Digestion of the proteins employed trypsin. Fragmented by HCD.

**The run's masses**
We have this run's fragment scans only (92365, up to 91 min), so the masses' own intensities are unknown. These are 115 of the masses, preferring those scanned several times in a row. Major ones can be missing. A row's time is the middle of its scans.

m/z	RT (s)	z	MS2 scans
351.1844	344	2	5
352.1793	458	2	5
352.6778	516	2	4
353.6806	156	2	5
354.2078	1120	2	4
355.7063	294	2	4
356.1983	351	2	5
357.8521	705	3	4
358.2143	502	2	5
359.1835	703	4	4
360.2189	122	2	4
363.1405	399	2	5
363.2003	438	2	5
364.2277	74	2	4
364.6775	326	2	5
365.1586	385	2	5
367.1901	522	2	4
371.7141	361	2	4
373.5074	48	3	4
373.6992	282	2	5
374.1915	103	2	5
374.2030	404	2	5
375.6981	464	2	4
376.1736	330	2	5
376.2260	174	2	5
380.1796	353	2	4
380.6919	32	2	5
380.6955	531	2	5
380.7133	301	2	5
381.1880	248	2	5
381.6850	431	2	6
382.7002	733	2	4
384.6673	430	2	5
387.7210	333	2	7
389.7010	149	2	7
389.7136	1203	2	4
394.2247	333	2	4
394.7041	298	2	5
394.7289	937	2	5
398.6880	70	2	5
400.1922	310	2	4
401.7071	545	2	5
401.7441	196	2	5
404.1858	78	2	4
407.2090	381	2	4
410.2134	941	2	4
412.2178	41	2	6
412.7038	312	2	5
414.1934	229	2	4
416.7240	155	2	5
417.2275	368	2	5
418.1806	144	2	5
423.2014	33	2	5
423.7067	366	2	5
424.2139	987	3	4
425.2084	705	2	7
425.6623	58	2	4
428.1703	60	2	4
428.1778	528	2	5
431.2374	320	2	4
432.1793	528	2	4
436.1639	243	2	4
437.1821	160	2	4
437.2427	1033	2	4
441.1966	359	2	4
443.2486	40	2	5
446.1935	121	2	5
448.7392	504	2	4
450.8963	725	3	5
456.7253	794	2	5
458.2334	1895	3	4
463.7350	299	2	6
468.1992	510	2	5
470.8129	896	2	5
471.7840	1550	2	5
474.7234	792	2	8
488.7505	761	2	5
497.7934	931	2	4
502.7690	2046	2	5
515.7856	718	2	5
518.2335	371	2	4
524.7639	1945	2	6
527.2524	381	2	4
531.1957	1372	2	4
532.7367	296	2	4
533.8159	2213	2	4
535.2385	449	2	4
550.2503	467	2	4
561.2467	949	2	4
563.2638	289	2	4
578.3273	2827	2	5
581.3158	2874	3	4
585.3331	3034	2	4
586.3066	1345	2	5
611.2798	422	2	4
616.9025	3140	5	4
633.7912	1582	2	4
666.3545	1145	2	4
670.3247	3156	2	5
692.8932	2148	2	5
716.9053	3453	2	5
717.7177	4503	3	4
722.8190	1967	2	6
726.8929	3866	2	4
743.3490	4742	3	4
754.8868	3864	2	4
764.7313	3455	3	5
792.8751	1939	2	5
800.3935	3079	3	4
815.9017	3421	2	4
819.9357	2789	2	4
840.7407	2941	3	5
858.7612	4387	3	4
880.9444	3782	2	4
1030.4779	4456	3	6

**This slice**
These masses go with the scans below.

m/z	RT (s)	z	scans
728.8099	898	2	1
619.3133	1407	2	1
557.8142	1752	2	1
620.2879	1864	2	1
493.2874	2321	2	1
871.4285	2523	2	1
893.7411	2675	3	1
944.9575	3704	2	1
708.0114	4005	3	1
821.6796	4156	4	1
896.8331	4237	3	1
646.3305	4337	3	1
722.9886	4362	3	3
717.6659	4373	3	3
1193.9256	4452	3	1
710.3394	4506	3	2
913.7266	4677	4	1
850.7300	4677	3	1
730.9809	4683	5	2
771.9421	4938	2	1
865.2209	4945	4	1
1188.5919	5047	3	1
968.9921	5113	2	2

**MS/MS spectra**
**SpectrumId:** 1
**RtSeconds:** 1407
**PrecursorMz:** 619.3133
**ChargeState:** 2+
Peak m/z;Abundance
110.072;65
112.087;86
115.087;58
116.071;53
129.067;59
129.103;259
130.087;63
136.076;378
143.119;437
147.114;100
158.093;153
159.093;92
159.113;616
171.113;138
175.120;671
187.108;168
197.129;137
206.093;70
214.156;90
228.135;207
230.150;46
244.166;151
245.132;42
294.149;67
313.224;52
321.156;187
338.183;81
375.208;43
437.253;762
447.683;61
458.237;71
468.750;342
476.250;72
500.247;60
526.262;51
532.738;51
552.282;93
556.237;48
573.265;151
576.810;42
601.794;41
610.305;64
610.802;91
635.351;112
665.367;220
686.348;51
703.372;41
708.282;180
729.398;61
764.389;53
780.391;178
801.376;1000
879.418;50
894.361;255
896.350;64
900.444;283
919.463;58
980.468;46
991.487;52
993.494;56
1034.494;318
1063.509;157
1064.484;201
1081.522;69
Likeliest peptide: SVDRDLDVYR (prob. 0.99)
Identified fragments: 801.376 = b7 | 437.253 = y3 | 175.120 = y1 | 159.113 = a2 | 136.076 = immonium Y | 468.750 = y7^2 | 1034.494 = y8-NH3 | 900.444 = b8 | 665.367 = y5 | 321.156 = y2-NH3 | 780.391 = y6 | 187.108 = b2 | 1063.509 = b9 | 158.093 = y1-NH3 | 573.265 = b5 | 552.282 = y4 | 610.802 = p-NH3^2 | 112.087 = immonium R-NH3 | 338.183 = y2 | 458.237 = b4 | 610.305 = p-H2O^2 | 500.247 = internal DRDL | 919.463 = y7-NH3 | 686.348 = b6 | 526.262 = y8^2 | 556.237 = b5-NH3

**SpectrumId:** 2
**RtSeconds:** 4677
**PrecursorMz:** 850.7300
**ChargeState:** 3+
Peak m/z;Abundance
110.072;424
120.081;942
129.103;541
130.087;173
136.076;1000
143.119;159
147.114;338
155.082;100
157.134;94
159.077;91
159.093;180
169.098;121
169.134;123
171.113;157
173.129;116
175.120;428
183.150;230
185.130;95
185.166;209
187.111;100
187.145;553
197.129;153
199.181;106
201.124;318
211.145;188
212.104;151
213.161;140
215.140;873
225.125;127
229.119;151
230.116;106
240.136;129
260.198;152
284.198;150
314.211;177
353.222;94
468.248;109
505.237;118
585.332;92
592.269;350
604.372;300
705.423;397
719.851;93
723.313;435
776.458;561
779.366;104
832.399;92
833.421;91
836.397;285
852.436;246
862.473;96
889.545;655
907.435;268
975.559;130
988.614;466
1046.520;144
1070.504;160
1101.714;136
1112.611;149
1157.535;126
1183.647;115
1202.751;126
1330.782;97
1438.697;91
Likeliest peptide: DLGSLVAFEDGTSTSYALMSSQDR (prob. 0.90)
Identified fragments: 136.076 = immonium Y | 120.081 = immonium F | 723.313 = y6 | 175.120 = y1 | 592.269 = y5 | 201.124 = a2 | 836.397 = y7 | 907.435 = y8 | 1070.504 = y9 | 229.119 = b2 | 284.198 = internal LVA | 1157.535 = y10 | 505.237 = y4 | 468.248 = b5-H2O | 585.332 = b6

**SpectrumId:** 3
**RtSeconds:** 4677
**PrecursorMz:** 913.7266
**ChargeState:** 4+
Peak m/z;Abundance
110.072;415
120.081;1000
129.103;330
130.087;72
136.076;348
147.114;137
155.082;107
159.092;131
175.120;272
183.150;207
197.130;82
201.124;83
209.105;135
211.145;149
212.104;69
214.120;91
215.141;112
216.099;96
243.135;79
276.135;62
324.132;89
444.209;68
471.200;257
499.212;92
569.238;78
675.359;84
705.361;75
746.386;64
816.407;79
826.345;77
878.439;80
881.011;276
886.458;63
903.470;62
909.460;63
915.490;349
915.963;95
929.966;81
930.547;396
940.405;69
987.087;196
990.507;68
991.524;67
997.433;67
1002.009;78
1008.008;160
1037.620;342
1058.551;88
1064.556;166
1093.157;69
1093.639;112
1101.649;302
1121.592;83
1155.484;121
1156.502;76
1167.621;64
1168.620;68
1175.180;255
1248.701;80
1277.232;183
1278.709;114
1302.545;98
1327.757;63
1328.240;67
Likeliest peptide: HADFPGSNNGTGFFQTIVGLKIRDLYEQIVASR at M+1 (prob. 0.99)
Identified fragments: 120.081 = immonium F | 110.072 = immonium H | 930.547 = y16^2 | 136.076 = immonium Y | 1037.620 = y18^2 | 1101.649 = y19^2 | 881.011 = y15^2 | 175.120 = y1 | 471.200 = b4 | 1175.180 = y20^2 | 987.087 = y17^2 | 1277.232 = y22^2 | 209.105 = b2 | 1155.484 = b12 | 215.141 = internal TI | 155.082 = internal PG | 1302.545 = b13 | 216.099 = internal GTG | 499.212 = b10^2 | 324.132 = b3 | 675.359 = y11^2 | 197.130 = internal TI-H2O | 1248.701 = y21^2 | 569.238 = b12-H2O^2 | 826.345 = b8 | 940.405 = b9 | 997.433 = b10 | 1327.757 = y23^2 | 276.135 = internal FQ

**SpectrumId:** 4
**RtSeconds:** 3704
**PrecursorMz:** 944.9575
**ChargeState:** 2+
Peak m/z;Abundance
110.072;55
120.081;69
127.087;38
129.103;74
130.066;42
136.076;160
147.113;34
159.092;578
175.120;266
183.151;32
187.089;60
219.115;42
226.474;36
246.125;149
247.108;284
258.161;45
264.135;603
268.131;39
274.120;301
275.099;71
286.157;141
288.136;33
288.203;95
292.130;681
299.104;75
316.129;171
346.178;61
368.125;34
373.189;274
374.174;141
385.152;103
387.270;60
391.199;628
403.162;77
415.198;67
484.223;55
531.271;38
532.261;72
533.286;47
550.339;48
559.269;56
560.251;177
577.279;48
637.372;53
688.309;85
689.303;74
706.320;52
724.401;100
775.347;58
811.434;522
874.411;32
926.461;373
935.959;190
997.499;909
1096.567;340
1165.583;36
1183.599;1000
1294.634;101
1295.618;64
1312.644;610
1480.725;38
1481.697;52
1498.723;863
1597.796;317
Likeliest peptide: QYVWESVADSSSYVIR (prob. 0.99)
Identified fragments: 1183.599 = y11 | 997.499 = y9 | 1498.723 = y13 | 292.130 = b2 | 391.199 = b3 | 1312.644 = y12 | 264.135 = a2 | 159.092 = immonium W | 811.434 = y7 | 926.461 = y8 | 1096.567 = y10 | 1597.796 = y14 | 274.120 = b2-H2O | 373.189 = b3-H2O | 175.120 = y1 | 935.959 = p-H2O^2 | 560.251 = b4-NH3 | 316.129 = internal WE | 136.076 = immonium Y | 374.174 = b3-NH3 | 286.157 = internal VW | 385.152 = internal WES-H2O | 1294.634 = y12-H2O | 724.401 = y6 | 288.203 = y2 | 688.309 = b5-H2O | 403.162 = internal WES | 415.198 = internal VWE | 1295.618 = y12-NH3 | 387.270 = y3 | 775.347 = b6-H2O | 559.269 = b4-H2O | 637.372 = y5 | 1481.697 = y13-NH3 | 706.320 = b5 | 577.279 = b4 | 550.339 = y4 | 258.161 = internal VW-CO | 1480.725 = y13-H2O | 1165.583 = y11-H2O | 288.136 = internal WE-CO | 874.411 = b7-H2O

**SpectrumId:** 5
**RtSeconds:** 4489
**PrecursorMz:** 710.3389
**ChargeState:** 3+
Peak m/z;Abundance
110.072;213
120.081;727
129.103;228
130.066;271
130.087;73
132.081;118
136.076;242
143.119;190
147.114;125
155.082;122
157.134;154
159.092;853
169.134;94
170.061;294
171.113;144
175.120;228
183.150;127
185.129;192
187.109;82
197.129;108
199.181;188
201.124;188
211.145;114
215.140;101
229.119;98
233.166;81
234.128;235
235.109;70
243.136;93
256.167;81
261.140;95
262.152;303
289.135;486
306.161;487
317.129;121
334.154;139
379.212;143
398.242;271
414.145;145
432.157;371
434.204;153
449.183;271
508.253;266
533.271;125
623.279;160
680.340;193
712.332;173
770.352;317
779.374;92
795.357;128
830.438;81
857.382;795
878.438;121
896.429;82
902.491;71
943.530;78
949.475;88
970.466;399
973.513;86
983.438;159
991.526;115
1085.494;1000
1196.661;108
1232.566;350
Likeliest peptide: GILGFTEDDVVSTDFVGDSR (prob. 0.90)
Identified fragments: 120.081 = immonium F | 262.152 = y2 | 175.120 = y1 | 680.340 = y6 | 143.119 = a2 | 983.438 = y9 | 434.204 = y4 | 171.113 = b2 | 795.357 = y7 | 533.271 = y5 | 896.429 = y8
Likely interfering peptide: WFDISFDEFGR, 2+, precursor 709.82. Ions: 334.154 = b2 | 379.212 = y3 | 449.183 = b3 | 508.253 = y4 | 623.279 = y5 | 770.352 = y6 | 857.382 = y7 | 970.466 = y8 | 1085.494 = y9 | 1232.566 = y10

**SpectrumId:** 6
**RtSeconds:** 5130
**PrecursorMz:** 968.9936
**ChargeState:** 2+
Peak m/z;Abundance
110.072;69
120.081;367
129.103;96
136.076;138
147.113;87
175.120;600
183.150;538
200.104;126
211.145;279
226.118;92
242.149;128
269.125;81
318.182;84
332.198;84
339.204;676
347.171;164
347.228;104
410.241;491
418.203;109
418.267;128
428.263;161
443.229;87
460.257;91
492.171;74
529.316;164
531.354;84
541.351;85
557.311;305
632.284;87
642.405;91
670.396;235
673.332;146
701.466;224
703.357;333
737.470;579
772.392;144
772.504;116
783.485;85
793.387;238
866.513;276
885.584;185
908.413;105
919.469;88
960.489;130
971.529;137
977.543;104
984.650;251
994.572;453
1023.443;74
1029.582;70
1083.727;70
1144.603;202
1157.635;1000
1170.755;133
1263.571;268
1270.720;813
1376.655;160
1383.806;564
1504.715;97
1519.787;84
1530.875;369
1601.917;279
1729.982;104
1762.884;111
Likeliest peptide: LGFVDLLRDDFVEQDR (prob. 0.90)
Identified fragments: 175.120 = y1 | 120.081 = immonium F | 703.357 = y11^2 | 793.387 = y6 | 1144.603 = b10 | 960.489 = p-NH3^2 | 1762.884 = b15 | 418.203 = y3 | 908.413 = y7 | 318.182 = b3 | 1519.787 = b13 | 1023.443 = y8 | 1029.582 = b9

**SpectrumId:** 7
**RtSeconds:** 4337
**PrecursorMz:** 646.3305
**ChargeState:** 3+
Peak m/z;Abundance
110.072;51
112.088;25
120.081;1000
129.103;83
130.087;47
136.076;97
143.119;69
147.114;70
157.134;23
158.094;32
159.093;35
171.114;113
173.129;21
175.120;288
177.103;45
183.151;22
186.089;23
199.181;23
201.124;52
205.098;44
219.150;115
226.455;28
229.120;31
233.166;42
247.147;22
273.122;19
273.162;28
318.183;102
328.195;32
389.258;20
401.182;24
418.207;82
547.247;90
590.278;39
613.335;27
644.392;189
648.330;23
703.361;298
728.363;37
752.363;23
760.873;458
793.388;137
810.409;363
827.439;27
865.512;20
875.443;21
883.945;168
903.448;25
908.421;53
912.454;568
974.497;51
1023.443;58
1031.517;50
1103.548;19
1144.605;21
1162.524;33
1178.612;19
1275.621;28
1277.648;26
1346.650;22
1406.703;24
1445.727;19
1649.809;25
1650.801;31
Same neutral mass as scan 6, at another charge, but 13 min earlier. The peaks in common include scan 6's b3, b10, y1, y3, y6, y7, y8 and y11^2.
Likeliest peptide: LGFVDLLRDDFVEQDR (prob. 0.99)
Identified fragments: 120.081 = immonium F | 912.454 = y15^2 | 760.873 = y12^2 | 810.409 = y13^2 | 703.361 = y11^2 | 175.120 = y1 | 883.945 = y14^2 | 793.388 = y6 | 219.150 = internal FV-CO | 171.114 = b2 | 318.183 = b3 | 547.247 = y4 | 418.207 = y3 | 143.119 = a2 | 1023.443 = y8 | 908.421 = y7 | 201.124 = internal DL-CO | 177.103 = internal GF-CO | 205.098 = internal GF | 590.278 = y9^2 | 1162.524 = y9-NH3 | 158.094 = y1-NH3 | 229.120 = internal DL | 112.088 = immonium R-NH3 | 903.448 = y15-H2O^2 | 401.182 = y3-NH3 | 752.363 = y12-NH3^2 | 247.147 = internal FV | 1144.605 = b10 | 273.122 = y2-NH3

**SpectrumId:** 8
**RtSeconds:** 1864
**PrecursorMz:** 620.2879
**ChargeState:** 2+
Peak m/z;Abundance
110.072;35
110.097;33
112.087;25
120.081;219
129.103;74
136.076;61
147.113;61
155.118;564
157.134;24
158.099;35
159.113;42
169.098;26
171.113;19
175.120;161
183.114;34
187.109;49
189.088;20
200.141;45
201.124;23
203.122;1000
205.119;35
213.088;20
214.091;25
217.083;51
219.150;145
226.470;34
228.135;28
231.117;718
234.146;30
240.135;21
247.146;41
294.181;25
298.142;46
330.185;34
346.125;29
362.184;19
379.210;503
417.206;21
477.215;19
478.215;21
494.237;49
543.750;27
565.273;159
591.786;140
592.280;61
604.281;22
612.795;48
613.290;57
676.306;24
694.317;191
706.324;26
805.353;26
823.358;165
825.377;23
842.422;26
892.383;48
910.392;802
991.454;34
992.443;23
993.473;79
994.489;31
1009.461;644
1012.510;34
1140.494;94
Likeliest peptide: VMVSEEADGFR (prob. 0.99)
Identified fragments: 203.122 = a2 | 910.392 = y8 | 231.117 = b2 | 1009.461 = y9 | 379.210 = y3 | 120.081 = immonium F | 694.317 = y6 | 823.358 = y7 | 175.120 = y1 | 565.273 = y5 | 1140.494 = y10 | 217.083 = internal SE | 494.237 = y4 | 187.109 = internal VS | 892.383 = y8-H2O | 159.113 = internal VS-CO | 330.185 = b3 | 991.454 = y9-H2O | 346.125 = internal SEE | 805.353 = y7-H2O | 169.098 = internal VS-H2O | 112.087 = immonium R-NH3 | 676.306 = y6-H2O | 992.443 = y9-NH3 | 189.088 = internal SE-CO | 362.184 = y3-NH3 | 477.215 = y4-NH3

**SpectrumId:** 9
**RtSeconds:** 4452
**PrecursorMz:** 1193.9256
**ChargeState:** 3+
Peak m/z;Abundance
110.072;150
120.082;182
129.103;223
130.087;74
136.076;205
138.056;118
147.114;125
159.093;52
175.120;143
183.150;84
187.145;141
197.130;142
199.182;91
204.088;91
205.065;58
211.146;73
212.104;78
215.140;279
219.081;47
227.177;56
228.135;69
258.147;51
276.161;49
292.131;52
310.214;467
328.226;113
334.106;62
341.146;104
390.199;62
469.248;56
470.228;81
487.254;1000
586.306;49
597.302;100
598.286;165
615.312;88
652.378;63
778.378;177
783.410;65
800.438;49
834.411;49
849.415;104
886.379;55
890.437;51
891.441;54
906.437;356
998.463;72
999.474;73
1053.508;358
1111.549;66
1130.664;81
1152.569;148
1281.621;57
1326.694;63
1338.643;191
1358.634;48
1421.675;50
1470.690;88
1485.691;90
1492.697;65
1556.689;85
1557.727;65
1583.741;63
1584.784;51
Likeliest peptide: LTIINNMIEFHPESSALLAM[+15.9949]GEVFGAYQPNQ[+0.9840]K (prob. 0.80); else LTIINNMIEFHPESSALLAM[+15.9949]GEVFGAYQPN[+0.9840]QK (prob. 0.20)
Too few site-determining ions to place the modification firmly.
Identified fragments, taking the likeliest candidate: 487.254 = y4 | 310.214 = b3-H2O | 1053.508 = y9 | 906.437 = y8 | 215.140 = b2 | 129.103 = y1-H2O | 136.076 = immonium Y | 1338.643 = y12 | 120.082 = immonium F | 778.378 = y6 | 598.286 = y5-NH3 | 110.072 = immonium H | 1152.569 = y10 | 197.130 = b2-H2O | 187.145 = a2 | 147.114 = y1 | 328.226 = b3 | 341.146 = internal PNQ[+0.9840] | 849.415 = y7 | 199.182 = internal II-CO | 615.312 = y5 | 470.228 = y4-NH3 | 212.104 = internal PN | 130.087 = y1-NH3 | 228.135 = internal IN | 783.410 = b7-NH3 | 1326.694 = b11 | 334.106 = internal M[+15.9949]GE | 390.199 = y3 | 205.065 = internal M[+15.9949]G | 1281.621 = y11 | 227.177 = internal II | 292.131 = internal YQ | 258.147 = y2-H2O | 1421.675 = y13-CH4SO | 800.438 = b7 | 219.081 = internal AM[+15.9949]

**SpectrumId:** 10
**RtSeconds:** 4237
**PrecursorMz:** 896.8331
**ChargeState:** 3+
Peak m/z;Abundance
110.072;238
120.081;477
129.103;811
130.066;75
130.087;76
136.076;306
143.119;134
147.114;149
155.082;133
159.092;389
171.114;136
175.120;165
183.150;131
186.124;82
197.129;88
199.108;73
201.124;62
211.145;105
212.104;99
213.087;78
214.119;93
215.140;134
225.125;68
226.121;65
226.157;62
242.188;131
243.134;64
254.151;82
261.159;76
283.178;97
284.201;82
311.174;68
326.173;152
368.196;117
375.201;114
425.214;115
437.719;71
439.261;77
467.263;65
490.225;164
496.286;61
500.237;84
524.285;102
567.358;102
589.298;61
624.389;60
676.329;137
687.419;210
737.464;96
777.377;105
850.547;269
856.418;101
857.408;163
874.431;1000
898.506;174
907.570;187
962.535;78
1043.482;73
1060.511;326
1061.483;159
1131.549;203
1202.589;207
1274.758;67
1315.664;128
Likeliest peptide: GILKPDIIGPGVNVLAAWPTSVDNNK (prob. 0.99)
Identified fragments: 874.431 = y8 | 129.103 = y1-H2O | 159.092 = immonium W | 1060.511 = y9 | 850.547 = b8 | 687.419 = b14^2 | 1202.589 = y11 | 1131.549 = y10 | 907.570 = b9 | 490.225 = y4 | 857.408 = y8-NH3 | 326.173 = internal PDI | 147.114 = y1 | 676.329 = y6 | 171.114 = b2 | 143.119 = a2 | 155.082 = internal GP | 242.188 = internal LK | 1315.664 = y12 | 368.196 = internal PGVN | 375.201 = y3 | 777.377 = y7 | 856.418 = y8-H2O | 212.104 = internal GPG | 737.464 = b7 | 214.119 = internal VN | 500.237 = internal PTSVD | 284.201 = b3 | 254.151 = internal PGV | 186.124 = internal VN-CO | 213.087 = internal PD | 439.261 = internal PDII | 130.087 = y1-NH3 | 261.159 = y2 | 1043.482 = y9-NH3 | 199.108 = internal PT | 437.719 = y8^2 | 311.174 = internal GPGV | 1274.758 = b13 | 467.263 = internal PGVNV | 226.157 = internal KP | 589.298 = y5

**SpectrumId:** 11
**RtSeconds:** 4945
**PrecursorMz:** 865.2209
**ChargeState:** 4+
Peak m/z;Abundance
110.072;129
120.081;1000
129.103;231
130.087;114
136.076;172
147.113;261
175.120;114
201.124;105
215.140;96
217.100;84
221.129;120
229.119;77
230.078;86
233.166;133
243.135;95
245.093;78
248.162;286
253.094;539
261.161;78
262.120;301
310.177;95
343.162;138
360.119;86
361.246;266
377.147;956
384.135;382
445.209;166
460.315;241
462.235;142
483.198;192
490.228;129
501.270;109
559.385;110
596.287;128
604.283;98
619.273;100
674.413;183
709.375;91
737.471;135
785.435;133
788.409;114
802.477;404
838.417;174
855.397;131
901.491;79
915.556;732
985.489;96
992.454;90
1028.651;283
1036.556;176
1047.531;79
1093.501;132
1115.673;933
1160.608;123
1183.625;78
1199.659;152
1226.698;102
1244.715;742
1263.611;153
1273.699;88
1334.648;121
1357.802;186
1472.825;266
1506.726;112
Likeliest peptide: TFSGNRPSLSILLPSLNAYNIGQLLAIYEHR (prob. 0.90)
Identified fragments: 120.081 = immonium F | 1036.556 = y18^2 | 136.076 = immonium Y | 1199.659 = y10 | 110.072 = immonium H | 1160.608 = b11 | 221.129 = a2 | 788.409 = y6 | 175.120 = y1 | 604.283 = y4 | 1273.699 = b12 | 1047.531 = b10 | 901.491 = y7
Likely interfering peptide: DHMVLLEFVTAAGITHGMDELYK, 3+, precursor 864.10. Ions: 147.113 = y1 | 253.094 = b2 | 310.177 = y2 | 384.135 = b3 | 596.287 = b5 | 709.375 = b6 | 838.417 = b7 | 855.397 = y7 | 985.489 = b8 | 992.454 = y8 | 1093.501 = y9 | 1263.611 = y11 | 1334.648 = y12 | 1506.726 = y14

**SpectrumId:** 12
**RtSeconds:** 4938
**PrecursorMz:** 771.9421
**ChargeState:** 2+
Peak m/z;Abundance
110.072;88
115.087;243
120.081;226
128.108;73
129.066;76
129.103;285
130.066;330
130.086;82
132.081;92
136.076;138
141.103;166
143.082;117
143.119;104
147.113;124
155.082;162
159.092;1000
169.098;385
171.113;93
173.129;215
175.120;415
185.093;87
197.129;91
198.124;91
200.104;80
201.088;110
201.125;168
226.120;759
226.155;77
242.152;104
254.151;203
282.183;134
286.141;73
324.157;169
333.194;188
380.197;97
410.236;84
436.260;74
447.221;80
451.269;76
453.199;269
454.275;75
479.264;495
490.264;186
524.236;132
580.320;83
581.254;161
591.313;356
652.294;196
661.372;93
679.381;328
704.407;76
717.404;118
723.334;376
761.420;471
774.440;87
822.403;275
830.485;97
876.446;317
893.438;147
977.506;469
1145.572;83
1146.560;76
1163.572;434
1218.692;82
Likeliest peptide: GVPALQFLGDIVWK (prob. 0.90)
Identified fragments: 159.092 = immonium W | 129.103 = a2 | 120.081 = immonium F | 254.151 = b3 | 333.194 = y2 | 147.113 = y1 | 717.404 = y6 | 830.485 = y7 | 130.086 = y1-NH3 | 1218.692 = y10 | 226.155 = a3

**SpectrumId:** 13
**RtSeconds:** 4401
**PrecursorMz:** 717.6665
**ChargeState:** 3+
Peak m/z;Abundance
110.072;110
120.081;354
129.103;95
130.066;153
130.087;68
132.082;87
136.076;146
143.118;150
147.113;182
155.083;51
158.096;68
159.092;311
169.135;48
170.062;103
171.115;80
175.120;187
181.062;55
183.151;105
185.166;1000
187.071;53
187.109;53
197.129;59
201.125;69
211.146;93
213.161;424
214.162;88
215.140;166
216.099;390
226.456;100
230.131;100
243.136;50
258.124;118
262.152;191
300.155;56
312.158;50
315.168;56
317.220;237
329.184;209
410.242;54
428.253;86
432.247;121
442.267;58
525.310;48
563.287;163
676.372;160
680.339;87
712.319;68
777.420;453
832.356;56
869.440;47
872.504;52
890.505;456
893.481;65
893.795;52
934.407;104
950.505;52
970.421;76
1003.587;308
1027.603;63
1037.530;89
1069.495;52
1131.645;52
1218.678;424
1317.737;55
Likeliest peptide: GILGFTEDDVVSTDFVGDSR, carrying a sodium ion in place of a proton (+21.982 Da) at an undetermined site (prob. 0.40)
Identified fragments: 120.081 = immonium F | 262.152 = y2 | 175.120 = y1 | 143.118 = a2 | 934.407 = y17^2 | 680.339 = y6 | 171.115 = b2 | 970.421 = b9 | 158.096 = y1-NH3 | 832.356 = y15^2 | 1069.495 = b10

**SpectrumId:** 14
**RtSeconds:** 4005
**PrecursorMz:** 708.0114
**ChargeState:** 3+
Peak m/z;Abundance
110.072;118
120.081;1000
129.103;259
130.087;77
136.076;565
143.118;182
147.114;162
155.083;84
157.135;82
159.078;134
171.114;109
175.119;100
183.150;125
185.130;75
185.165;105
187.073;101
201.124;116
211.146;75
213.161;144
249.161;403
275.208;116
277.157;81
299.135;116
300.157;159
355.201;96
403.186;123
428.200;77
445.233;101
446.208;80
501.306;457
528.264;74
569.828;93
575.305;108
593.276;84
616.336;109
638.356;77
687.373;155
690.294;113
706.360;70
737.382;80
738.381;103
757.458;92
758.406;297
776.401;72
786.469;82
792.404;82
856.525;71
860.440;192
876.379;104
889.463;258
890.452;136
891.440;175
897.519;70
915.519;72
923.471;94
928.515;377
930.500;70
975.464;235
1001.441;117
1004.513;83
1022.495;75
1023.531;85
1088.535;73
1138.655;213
Likeliest peptide: HQYVNTEEFIDAVADELK at M+1 (prob. 0.55)
Identified fragments: 120.081 = immonium F | 136.076 = immonium Y | 129.103 = y1-H2O | 860.440 = y8 | 147.114 = y1 | 300.157 = internal IDA | 110.072 = immonium H | 1001.441 = b8 | 575.305 = y5 | 130.087 = y1-NH3 | 528.264 = b4

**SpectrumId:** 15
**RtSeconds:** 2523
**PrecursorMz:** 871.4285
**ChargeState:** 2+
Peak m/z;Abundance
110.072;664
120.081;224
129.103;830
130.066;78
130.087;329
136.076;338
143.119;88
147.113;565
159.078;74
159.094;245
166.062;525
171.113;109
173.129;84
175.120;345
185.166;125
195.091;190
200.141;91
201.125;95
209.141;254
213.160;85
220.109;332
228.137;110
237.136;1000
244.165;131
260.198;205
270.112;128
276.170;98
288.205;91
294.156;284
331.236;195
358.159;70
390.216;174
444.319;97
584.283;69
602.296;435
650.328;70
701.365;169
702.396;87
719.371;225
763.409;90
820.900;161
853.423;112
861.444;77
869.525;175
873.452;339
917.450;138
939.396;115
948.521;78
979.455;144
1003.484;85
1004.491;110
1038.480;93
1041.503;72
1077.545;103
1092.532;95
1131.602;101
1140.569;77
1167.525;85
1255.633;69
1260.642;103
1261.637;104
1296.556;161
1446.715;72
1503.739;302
Likeliest peptide: KASAEYIYDVPDGWK (prob. 0.99)
Identified fragments: 129.103 = y1-H2O | 147.113 = y1 | 602.296 = y5 | 136.076 = immonium Y | 130.087 = y1-NH3 | 159.094 = immonium W | 390.216 = y3 | 701.365 = y6 | 979.455 = y8 | 270.112 = internal PDG | 1092.532 = y9 | 200.141 = b2 | 763.409 = b7 | 1140.569 = b10 | 1041.503 = b9 | 584.283 = y5-H2O

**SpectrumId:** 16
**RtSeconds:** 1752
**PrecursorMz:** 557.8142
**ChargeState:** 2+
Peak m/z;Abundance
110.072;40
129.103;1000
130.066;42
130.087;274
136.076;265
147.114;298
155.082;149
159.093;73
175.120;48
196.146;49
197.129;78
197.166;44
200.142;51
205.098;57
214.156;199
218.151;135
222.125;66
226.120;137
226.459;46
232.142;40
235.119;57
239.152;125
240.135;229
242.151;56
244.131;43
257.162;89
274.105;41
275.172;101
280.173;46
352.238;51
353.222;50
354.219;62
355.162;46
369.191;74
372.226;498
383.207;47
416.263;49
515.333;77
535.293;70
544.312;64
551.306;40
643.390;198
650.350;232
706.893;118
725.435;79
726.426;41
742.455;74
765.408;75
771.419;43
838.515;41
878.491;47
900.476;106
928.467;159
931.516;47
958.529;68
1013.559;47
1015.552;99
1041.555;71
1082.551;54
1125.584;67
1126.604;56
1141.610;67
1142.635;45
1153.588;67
Likeliest peptide: VGDTVQVIAGR (prob. 0.99)
Identified fragments: 129.103 = a2 | 643.390 = y6 | 1015.552 = y10 | 725.435 = y7-NH3 | 515.333 = y5 | 742.455 = y7 | 958.529 = y9 | 242.151 = internal IAG | 416.263 = y4 | 175.120 = y1 | 355.162 = b4-H2O | 244.131 = a3 | 274.105 = internal GDT | 232.142 = y2

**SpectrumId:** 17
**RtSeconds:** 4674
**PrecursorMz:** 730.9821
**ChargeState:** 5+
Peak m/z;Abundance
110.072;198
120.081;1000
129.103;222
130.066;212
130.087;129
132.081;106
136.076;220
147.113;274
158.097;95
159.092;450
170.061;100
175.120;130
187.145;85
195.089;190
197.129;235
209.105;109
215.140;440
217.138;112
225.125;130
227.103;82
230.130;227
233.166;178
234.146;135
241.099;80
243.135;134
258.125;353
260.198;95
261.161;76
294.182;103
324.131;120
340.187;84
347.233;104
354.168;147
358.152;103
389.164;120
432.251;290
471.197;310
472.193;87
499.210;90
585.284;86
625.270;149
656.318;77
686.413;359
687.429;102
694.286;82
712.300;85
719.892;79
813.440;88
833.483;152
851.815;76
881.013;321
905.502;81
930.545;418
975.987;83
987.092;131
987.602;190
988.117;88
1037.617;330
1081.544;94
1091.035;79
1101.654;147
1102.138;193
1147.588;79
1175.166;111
Likeliest peptide: HADFPGSNNGTGFFQTIVGLKIRDLYEQIVASR (prob. 0.90)
Identified fragments: 120.081 = immonium F | 930.545 = y16^2 | 1037.617 = y18^2 | 881.013 = y15^2 | 471.197 = b4 | 432.251 = y4 | 136.076 = immonium Y | 110.072 = immonium H | 987.602 = y17^2 iso1 | 625.270 = b6 | 1101.654 = y19^2 | 987.092 = y17^2 | 175.120 = y1 | 324.131 = b3 | 1175.166 = y20^2 | 209.105 = b2 | 499.210 = b10^2 | 712.300 = b7 | 694.286 = b7-H2O | 851.815 = y22^3

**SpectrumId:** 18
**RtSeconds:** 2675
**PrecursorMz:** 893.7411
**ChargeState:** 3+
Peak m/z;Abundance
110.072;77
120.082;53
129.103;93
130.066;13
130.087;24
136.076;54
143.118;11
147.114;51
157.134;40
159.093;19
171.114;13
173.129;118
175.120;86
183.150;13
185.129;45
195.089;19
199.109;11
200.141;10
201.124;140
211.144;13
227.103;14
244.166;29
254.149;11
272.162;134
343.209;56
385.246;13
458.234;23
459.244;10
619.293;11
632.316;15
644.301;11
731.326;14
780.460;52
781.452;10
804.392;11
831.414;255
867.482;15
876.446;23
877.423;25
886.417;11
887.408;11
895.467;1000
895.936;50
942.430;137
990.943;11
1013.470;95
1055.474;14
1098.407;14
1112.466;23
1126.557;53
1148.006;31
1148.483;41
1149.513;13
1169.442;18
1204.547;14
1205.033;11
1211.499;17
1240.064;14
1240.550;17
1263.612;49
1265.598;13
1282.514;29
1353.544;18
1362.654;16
Likeliest peptide: SLALADEDEEEDVHLAPNSADDAPR (prob. 0.99)
Identified fragments: 201.124 = b2 | 942.430 = y9 | 272.162 = b3 | 173.129 = a2 | 1013.470 = y10 | 175.120 = y1 | 110.072 = immonium H | 343.209 = y3 | 1126.557 = y11 | 1263.612 = y12 | 1148.006 = y21^2 | 244.166 = a3 | 1112.466 = y20^2 | 458.234 = y4 | 1362.654 = y13 | 632.316 = y12^2 | 1204.547 = y22^2 | 1055.474 = b10-H2O | 1240.064 = y23^2 | 731.326 = y7 | 385.246 = b4 | 254.149 = b3-H2O | 644.301 = y6

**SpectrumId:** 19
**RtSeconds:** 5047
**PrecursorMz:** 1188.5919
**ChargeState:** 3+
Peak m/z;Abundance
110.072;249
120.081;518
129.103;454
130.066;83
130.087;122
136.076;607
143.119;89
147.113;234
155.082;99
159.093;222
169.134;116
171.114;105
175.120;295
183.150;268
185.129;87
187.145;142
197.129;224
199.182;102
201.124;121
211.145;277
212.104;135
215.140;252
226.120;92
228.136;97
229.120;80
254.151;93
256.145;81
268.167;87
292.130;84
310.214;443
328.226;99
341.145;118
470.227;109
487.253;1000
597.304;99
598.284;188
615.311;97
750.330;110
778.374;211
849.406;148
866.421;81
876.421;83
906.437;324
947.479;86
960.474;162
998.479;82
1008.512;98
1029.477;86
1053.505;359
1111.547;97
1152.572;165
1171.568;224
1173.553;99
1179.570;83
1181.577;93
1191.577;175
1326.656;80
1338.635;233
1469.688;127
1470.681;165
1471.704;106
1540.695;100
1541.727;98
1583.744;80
Likeliest peptide: LTIINNMIEFHPESSALLAMGEVFGAYQPNQ[+0.9840]K (prob. 0.45); else LTIINNMIEFHPESSALLAMGEVFGAYQPN[+0.9840]QK (prob. 0.40)
Too few site-determining ions to place the modification firmly.
Identified fragments, taking the likeliest candidate: 487.253 = y4 | 136.076 = immonium Y | 120.081 = immonium F | 129.103 = y1-H2O | 310.214 = b3-H2O | 1053.505 = y9 | 906.437 = y8 | 215.140 = b2 | 110.072 = immonium H | 147.113 = y1 | 1338.635 = y12 | 197.129 = b2-H2O | 778.374 = y6 | 598.284 = y5-NH3 | 1470.681 = y13 iso1 | 1152.572 = y10 | 849.406 = y7 | 187.145 = a2 | 212.104 = internal PN | 1469.688 = y13 | 130.087 = y1-NH3 | 201.124 = internal EV-CO | 341.145 = internal PNQ[+0.9840] | 470.227 = y4-NH3 | 328.226 = b3 | 228.136 = internal IN | 615.311 = y5 | 226.120 = internal QP | 185.129 = internal AL | 947.479 = b17-NH3^2 | 292.130 = internal YQ | 130.066 = y2-NH3^2 | 1179.570 = y22-NH3^2 | 229.120 = internal EV

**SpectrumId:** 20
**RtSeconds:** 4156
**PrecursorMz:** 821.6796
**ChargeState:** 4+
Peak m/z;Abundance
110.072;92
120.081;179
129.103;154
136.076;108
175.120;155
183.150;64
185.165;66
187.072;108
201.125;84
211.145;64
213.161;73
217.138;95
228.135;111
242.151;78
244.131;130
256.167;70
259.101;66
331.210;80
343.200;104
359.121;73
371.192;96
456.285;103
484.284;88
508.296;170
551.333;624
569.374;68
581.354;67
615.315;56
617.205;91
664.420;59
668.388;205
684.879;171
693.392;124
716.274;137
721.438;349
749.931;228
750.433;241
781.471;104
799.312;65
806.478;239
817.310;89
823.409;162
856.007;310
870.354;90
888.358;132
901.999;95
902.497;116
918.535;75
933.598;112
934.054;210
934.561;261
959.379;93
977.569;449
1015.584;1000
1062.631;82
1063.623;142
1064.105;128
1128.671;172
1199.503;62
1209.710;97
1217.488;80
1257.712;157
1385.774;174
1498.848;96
Likeliest peptide: ADGDEEVTAAGSNISGVVLLQELPHLSHLGVR (prob. 0.99)
Identified fragments: 1015.584 = y9 | 977.569 = y18^2 | 856.007 = y15^2 | 934.561 = y17^2 iso1 | 750.433 = y13^2 iso1 | 806.478 = y14^2 | 749.931 = y13^2 | 934.054 = y17^2 | 668.388 = y6 | 1385.774 = y12 | 1128.671 = y10 | 684.879 = y12-NH3^2 | 508.296 = y9^2 | 1257.712 = y11 | 175.120 = y1 | 716.274 = b7 | 888.358 = b9 | 244.131 = internal TAA | 693.392 = y12^2 | 228.135 = internal NI | 187.072 = b2 | 781.471 = y7 | 343.200 = internal VTAA | 1498.848 = y13 | 371.192 = internal LQE | 110.072 = immonium H | 617.205 = b6 | 870.354 = b9-H2O | 201.125 = internal VT | 1217.488 = b13 | 331.210 = y3 | 242.151 = internal LQ | 918.535 = y8 | 359.121 = b4 | 213.161 = internal VL | 256.167 = internal GVV | 581.354 = y5 | 185.165 = internal VL-CO | 799.312 = b8-H2O | 183.150 = internal LP-CO | 211.145 = internal LP

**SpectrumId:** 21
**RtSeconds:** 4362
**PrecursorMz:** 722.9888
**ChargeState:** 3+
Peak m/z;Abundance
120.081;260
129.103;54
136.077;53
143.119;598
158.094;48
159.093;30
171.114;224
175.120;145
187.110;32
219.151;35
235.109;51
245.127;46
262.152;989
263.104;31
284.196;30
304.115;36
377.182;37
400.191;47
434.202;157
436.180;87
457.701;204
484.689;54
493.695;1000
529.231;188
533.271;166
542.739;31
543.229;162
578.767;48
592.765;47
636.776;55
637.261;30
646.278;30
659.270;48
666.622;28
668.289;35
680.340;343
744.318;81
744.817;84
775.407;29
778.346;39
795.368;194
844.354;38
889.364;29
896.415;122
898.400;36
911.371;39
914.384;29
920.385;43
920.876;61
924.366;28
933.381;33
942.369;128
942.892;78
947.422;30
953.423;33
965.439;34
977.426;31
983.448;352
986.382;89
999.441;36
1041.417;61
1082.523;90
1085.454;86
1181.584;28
Compared with scan 5, this peptide measures about 37.95 Da heavier. The peaks in common include scan 5's y1, y2, y4, y5, y6, y7, y8 and y9.
Likeliest peptide: GILGFTEDDVVSTDFVGDSR plus a calcium ion in place of two protons (+37.947 Da), site not determined (prob. 0.90)
Identified fragments: 262.152 = y2 | 143.119 = a2 | 983.448 = y9 | 680.340 = y6 | 120.081 = immonium F | 171.114 = b2 | 795.368 = y7 | 533.271 = y5 | 434.202 = y4 | 175.120 = y1 | 896.415 = y8 | 1082.523 = y10 | 986.382 = b9 | 1085.454 = b10 | 235.109 = internal DF-CO | 158.094 = y1-NH3 | 245.127 = y2-NH3 | 778.346 = y7-NH3 | 377.182 = y3 | 304.115 = internal STD | 965.439 = y9-H2O | 933.381 = y17-H2O^2 | 187.110 = internal VS | 263.104 = internal DF | 284.196 = b3 | 1181.584 = y11

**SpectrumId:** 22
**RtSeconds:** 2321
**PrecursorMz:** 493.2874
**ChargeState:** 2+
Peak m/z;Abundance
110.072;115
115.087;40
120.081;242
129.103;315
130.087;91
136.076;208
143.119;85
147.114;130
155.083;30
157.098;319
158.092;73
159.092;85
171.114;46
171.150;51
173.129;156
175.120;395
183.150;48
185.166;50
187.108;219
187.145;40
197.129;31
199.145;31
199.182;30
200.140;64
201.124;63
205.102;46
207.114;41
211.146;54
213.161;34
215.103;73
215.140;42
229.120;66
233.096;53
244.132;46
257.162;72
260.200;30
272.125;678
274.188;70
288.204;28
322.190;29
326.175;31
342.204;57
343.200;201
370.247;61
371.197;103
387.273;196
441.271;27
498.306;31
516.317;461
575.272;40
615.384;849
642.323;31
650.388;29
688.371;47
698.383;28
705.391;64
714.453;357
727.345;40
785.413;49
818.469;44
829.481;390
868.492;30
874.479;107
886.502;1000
Likeliest peptide: VGDVVELVR (prob. 0.99)
Identified fragments: 886.502 = y8 | 615.384 = y5 | 272.125 = b3 | 516.317 = y4 | 175.120 = y1 | 829.481 = y7 | 714.453 = y6 | 157.098 = b2 | 129.103 = a2 | 187.108 = internal DV-CO | 343.200 = a4 | 387.273 = y3 | 371.197 = b4 | 215.103 = internal DV | 158.092 = y1-NH3 | 257.162 = y2-NH3 | 274.188 = y2 | 229.120 = internal VE | 201.124 = internal VE-CO | 370.247 = y3-NH3 | 342.204 = internal VEL | 171.150 = internal VV-CO | 185.166 = internal LV-CO | 244.132 = a3 | 213.161 = internal LV | 498.306 = y4-H2O | 199.145 = internal VV | 868.492 = y8-H2O | 441.271 = internal VVEL

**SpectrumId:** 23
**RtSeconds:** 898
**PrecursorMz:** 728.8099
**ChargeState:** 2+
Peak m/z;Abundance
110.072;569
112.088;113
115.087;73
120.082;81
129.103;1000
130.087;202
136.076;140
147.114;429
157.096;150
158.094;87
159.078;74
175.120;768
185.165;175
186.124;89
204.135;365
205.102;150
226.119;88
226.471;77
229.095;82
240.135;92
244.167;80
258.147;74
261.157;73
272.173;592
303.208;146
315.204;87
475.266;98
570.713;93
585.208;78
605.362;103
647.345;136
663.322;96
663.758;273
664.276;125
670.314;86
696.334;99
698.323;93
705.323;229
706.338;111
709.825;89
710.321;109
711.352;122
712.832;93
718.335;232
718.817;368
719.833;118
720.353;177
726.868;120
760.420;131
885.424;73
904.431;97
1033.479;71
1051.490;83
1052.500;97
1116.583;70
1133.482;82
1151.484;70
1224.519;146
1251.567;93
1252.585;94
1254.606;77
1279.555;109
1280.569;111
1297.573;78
Likeliest peptide: TMGGGGGGGGSFDSANK (prob. 0.60)
Identified fragments: 129.103 = y1-H2O | 147.114 = y1 | 130.087 = y1-NH3 | 205.102 = a2 | 1224.519 = y15 | 663.322 = y6-H2O | 120.082 = immonium F | 261.157 = y2

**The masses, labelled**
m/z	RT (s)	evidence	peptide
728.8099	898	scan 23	TMGGGGGGGGSFDSANK (uncertain)
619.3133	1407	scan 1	SVDRDLDVYR
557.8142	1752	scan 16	VGDTVQVIAGR
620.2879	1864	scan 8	VMVSEEADGFR
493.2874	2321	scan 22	VGDVVELVR
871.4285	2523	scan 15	KASAEYIYDVPDGWK
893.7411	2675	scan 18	SLALADEDEEEDVHLAPNSADDAPR
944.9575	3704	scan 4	QYVWESVADSSSYVIR
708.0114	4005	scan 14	HQYVNTEEFIDAVADELK at M+1 (uncertain)
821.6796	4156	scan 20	ADGDEEVTAAGSNISGVVLLQELPHLSHLGVR
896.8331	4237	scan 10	GILKPDIIGPGVNVLAAWPTSVDNNK
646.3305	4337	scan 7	LGFVDLLRDDFVEQDR
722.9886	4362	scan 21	GILGFTEDDVVSTDFVGDSR, carrying a calcium ion in place of two protons (+37.947 Da) at an undetermined site
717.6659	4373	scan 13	GILGFTEDDVVSTDFVGDSR, carrying a sodium ion in place of a proton (+21.982 Da) at an undetermined site (only a guess)
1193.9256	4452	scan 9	LTIINNMIEFHPESSALLAM[+15.9949]GEVFGAYQPNQ[+0.9840]K (site uncertain)
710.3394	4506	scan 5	GILGFTEDDVVSTDFVGDSR
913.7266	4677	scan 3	HADFPGSNNGTGFFQTIVGLKIRDLYEQIVASR at M+1
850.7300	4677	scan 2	DLGSLVAFEDGTSTSYALMSSQDR
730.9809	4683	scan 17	HADFPGSNNGTGFFQTIVGLKIRDLYEQIVASR
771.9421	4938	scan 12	GVPALQFLGDIVWK
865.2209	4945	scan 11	TFSGNRPSLSILLPSLNAYNIGQLLAIYEHR
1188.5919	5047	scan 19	LTIINNMIEFHPESSALLAMGEVFGAYQPNQ[+0.9840]K (site uncertain)
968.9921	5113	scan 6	LGFVDLLRDDFVEQDR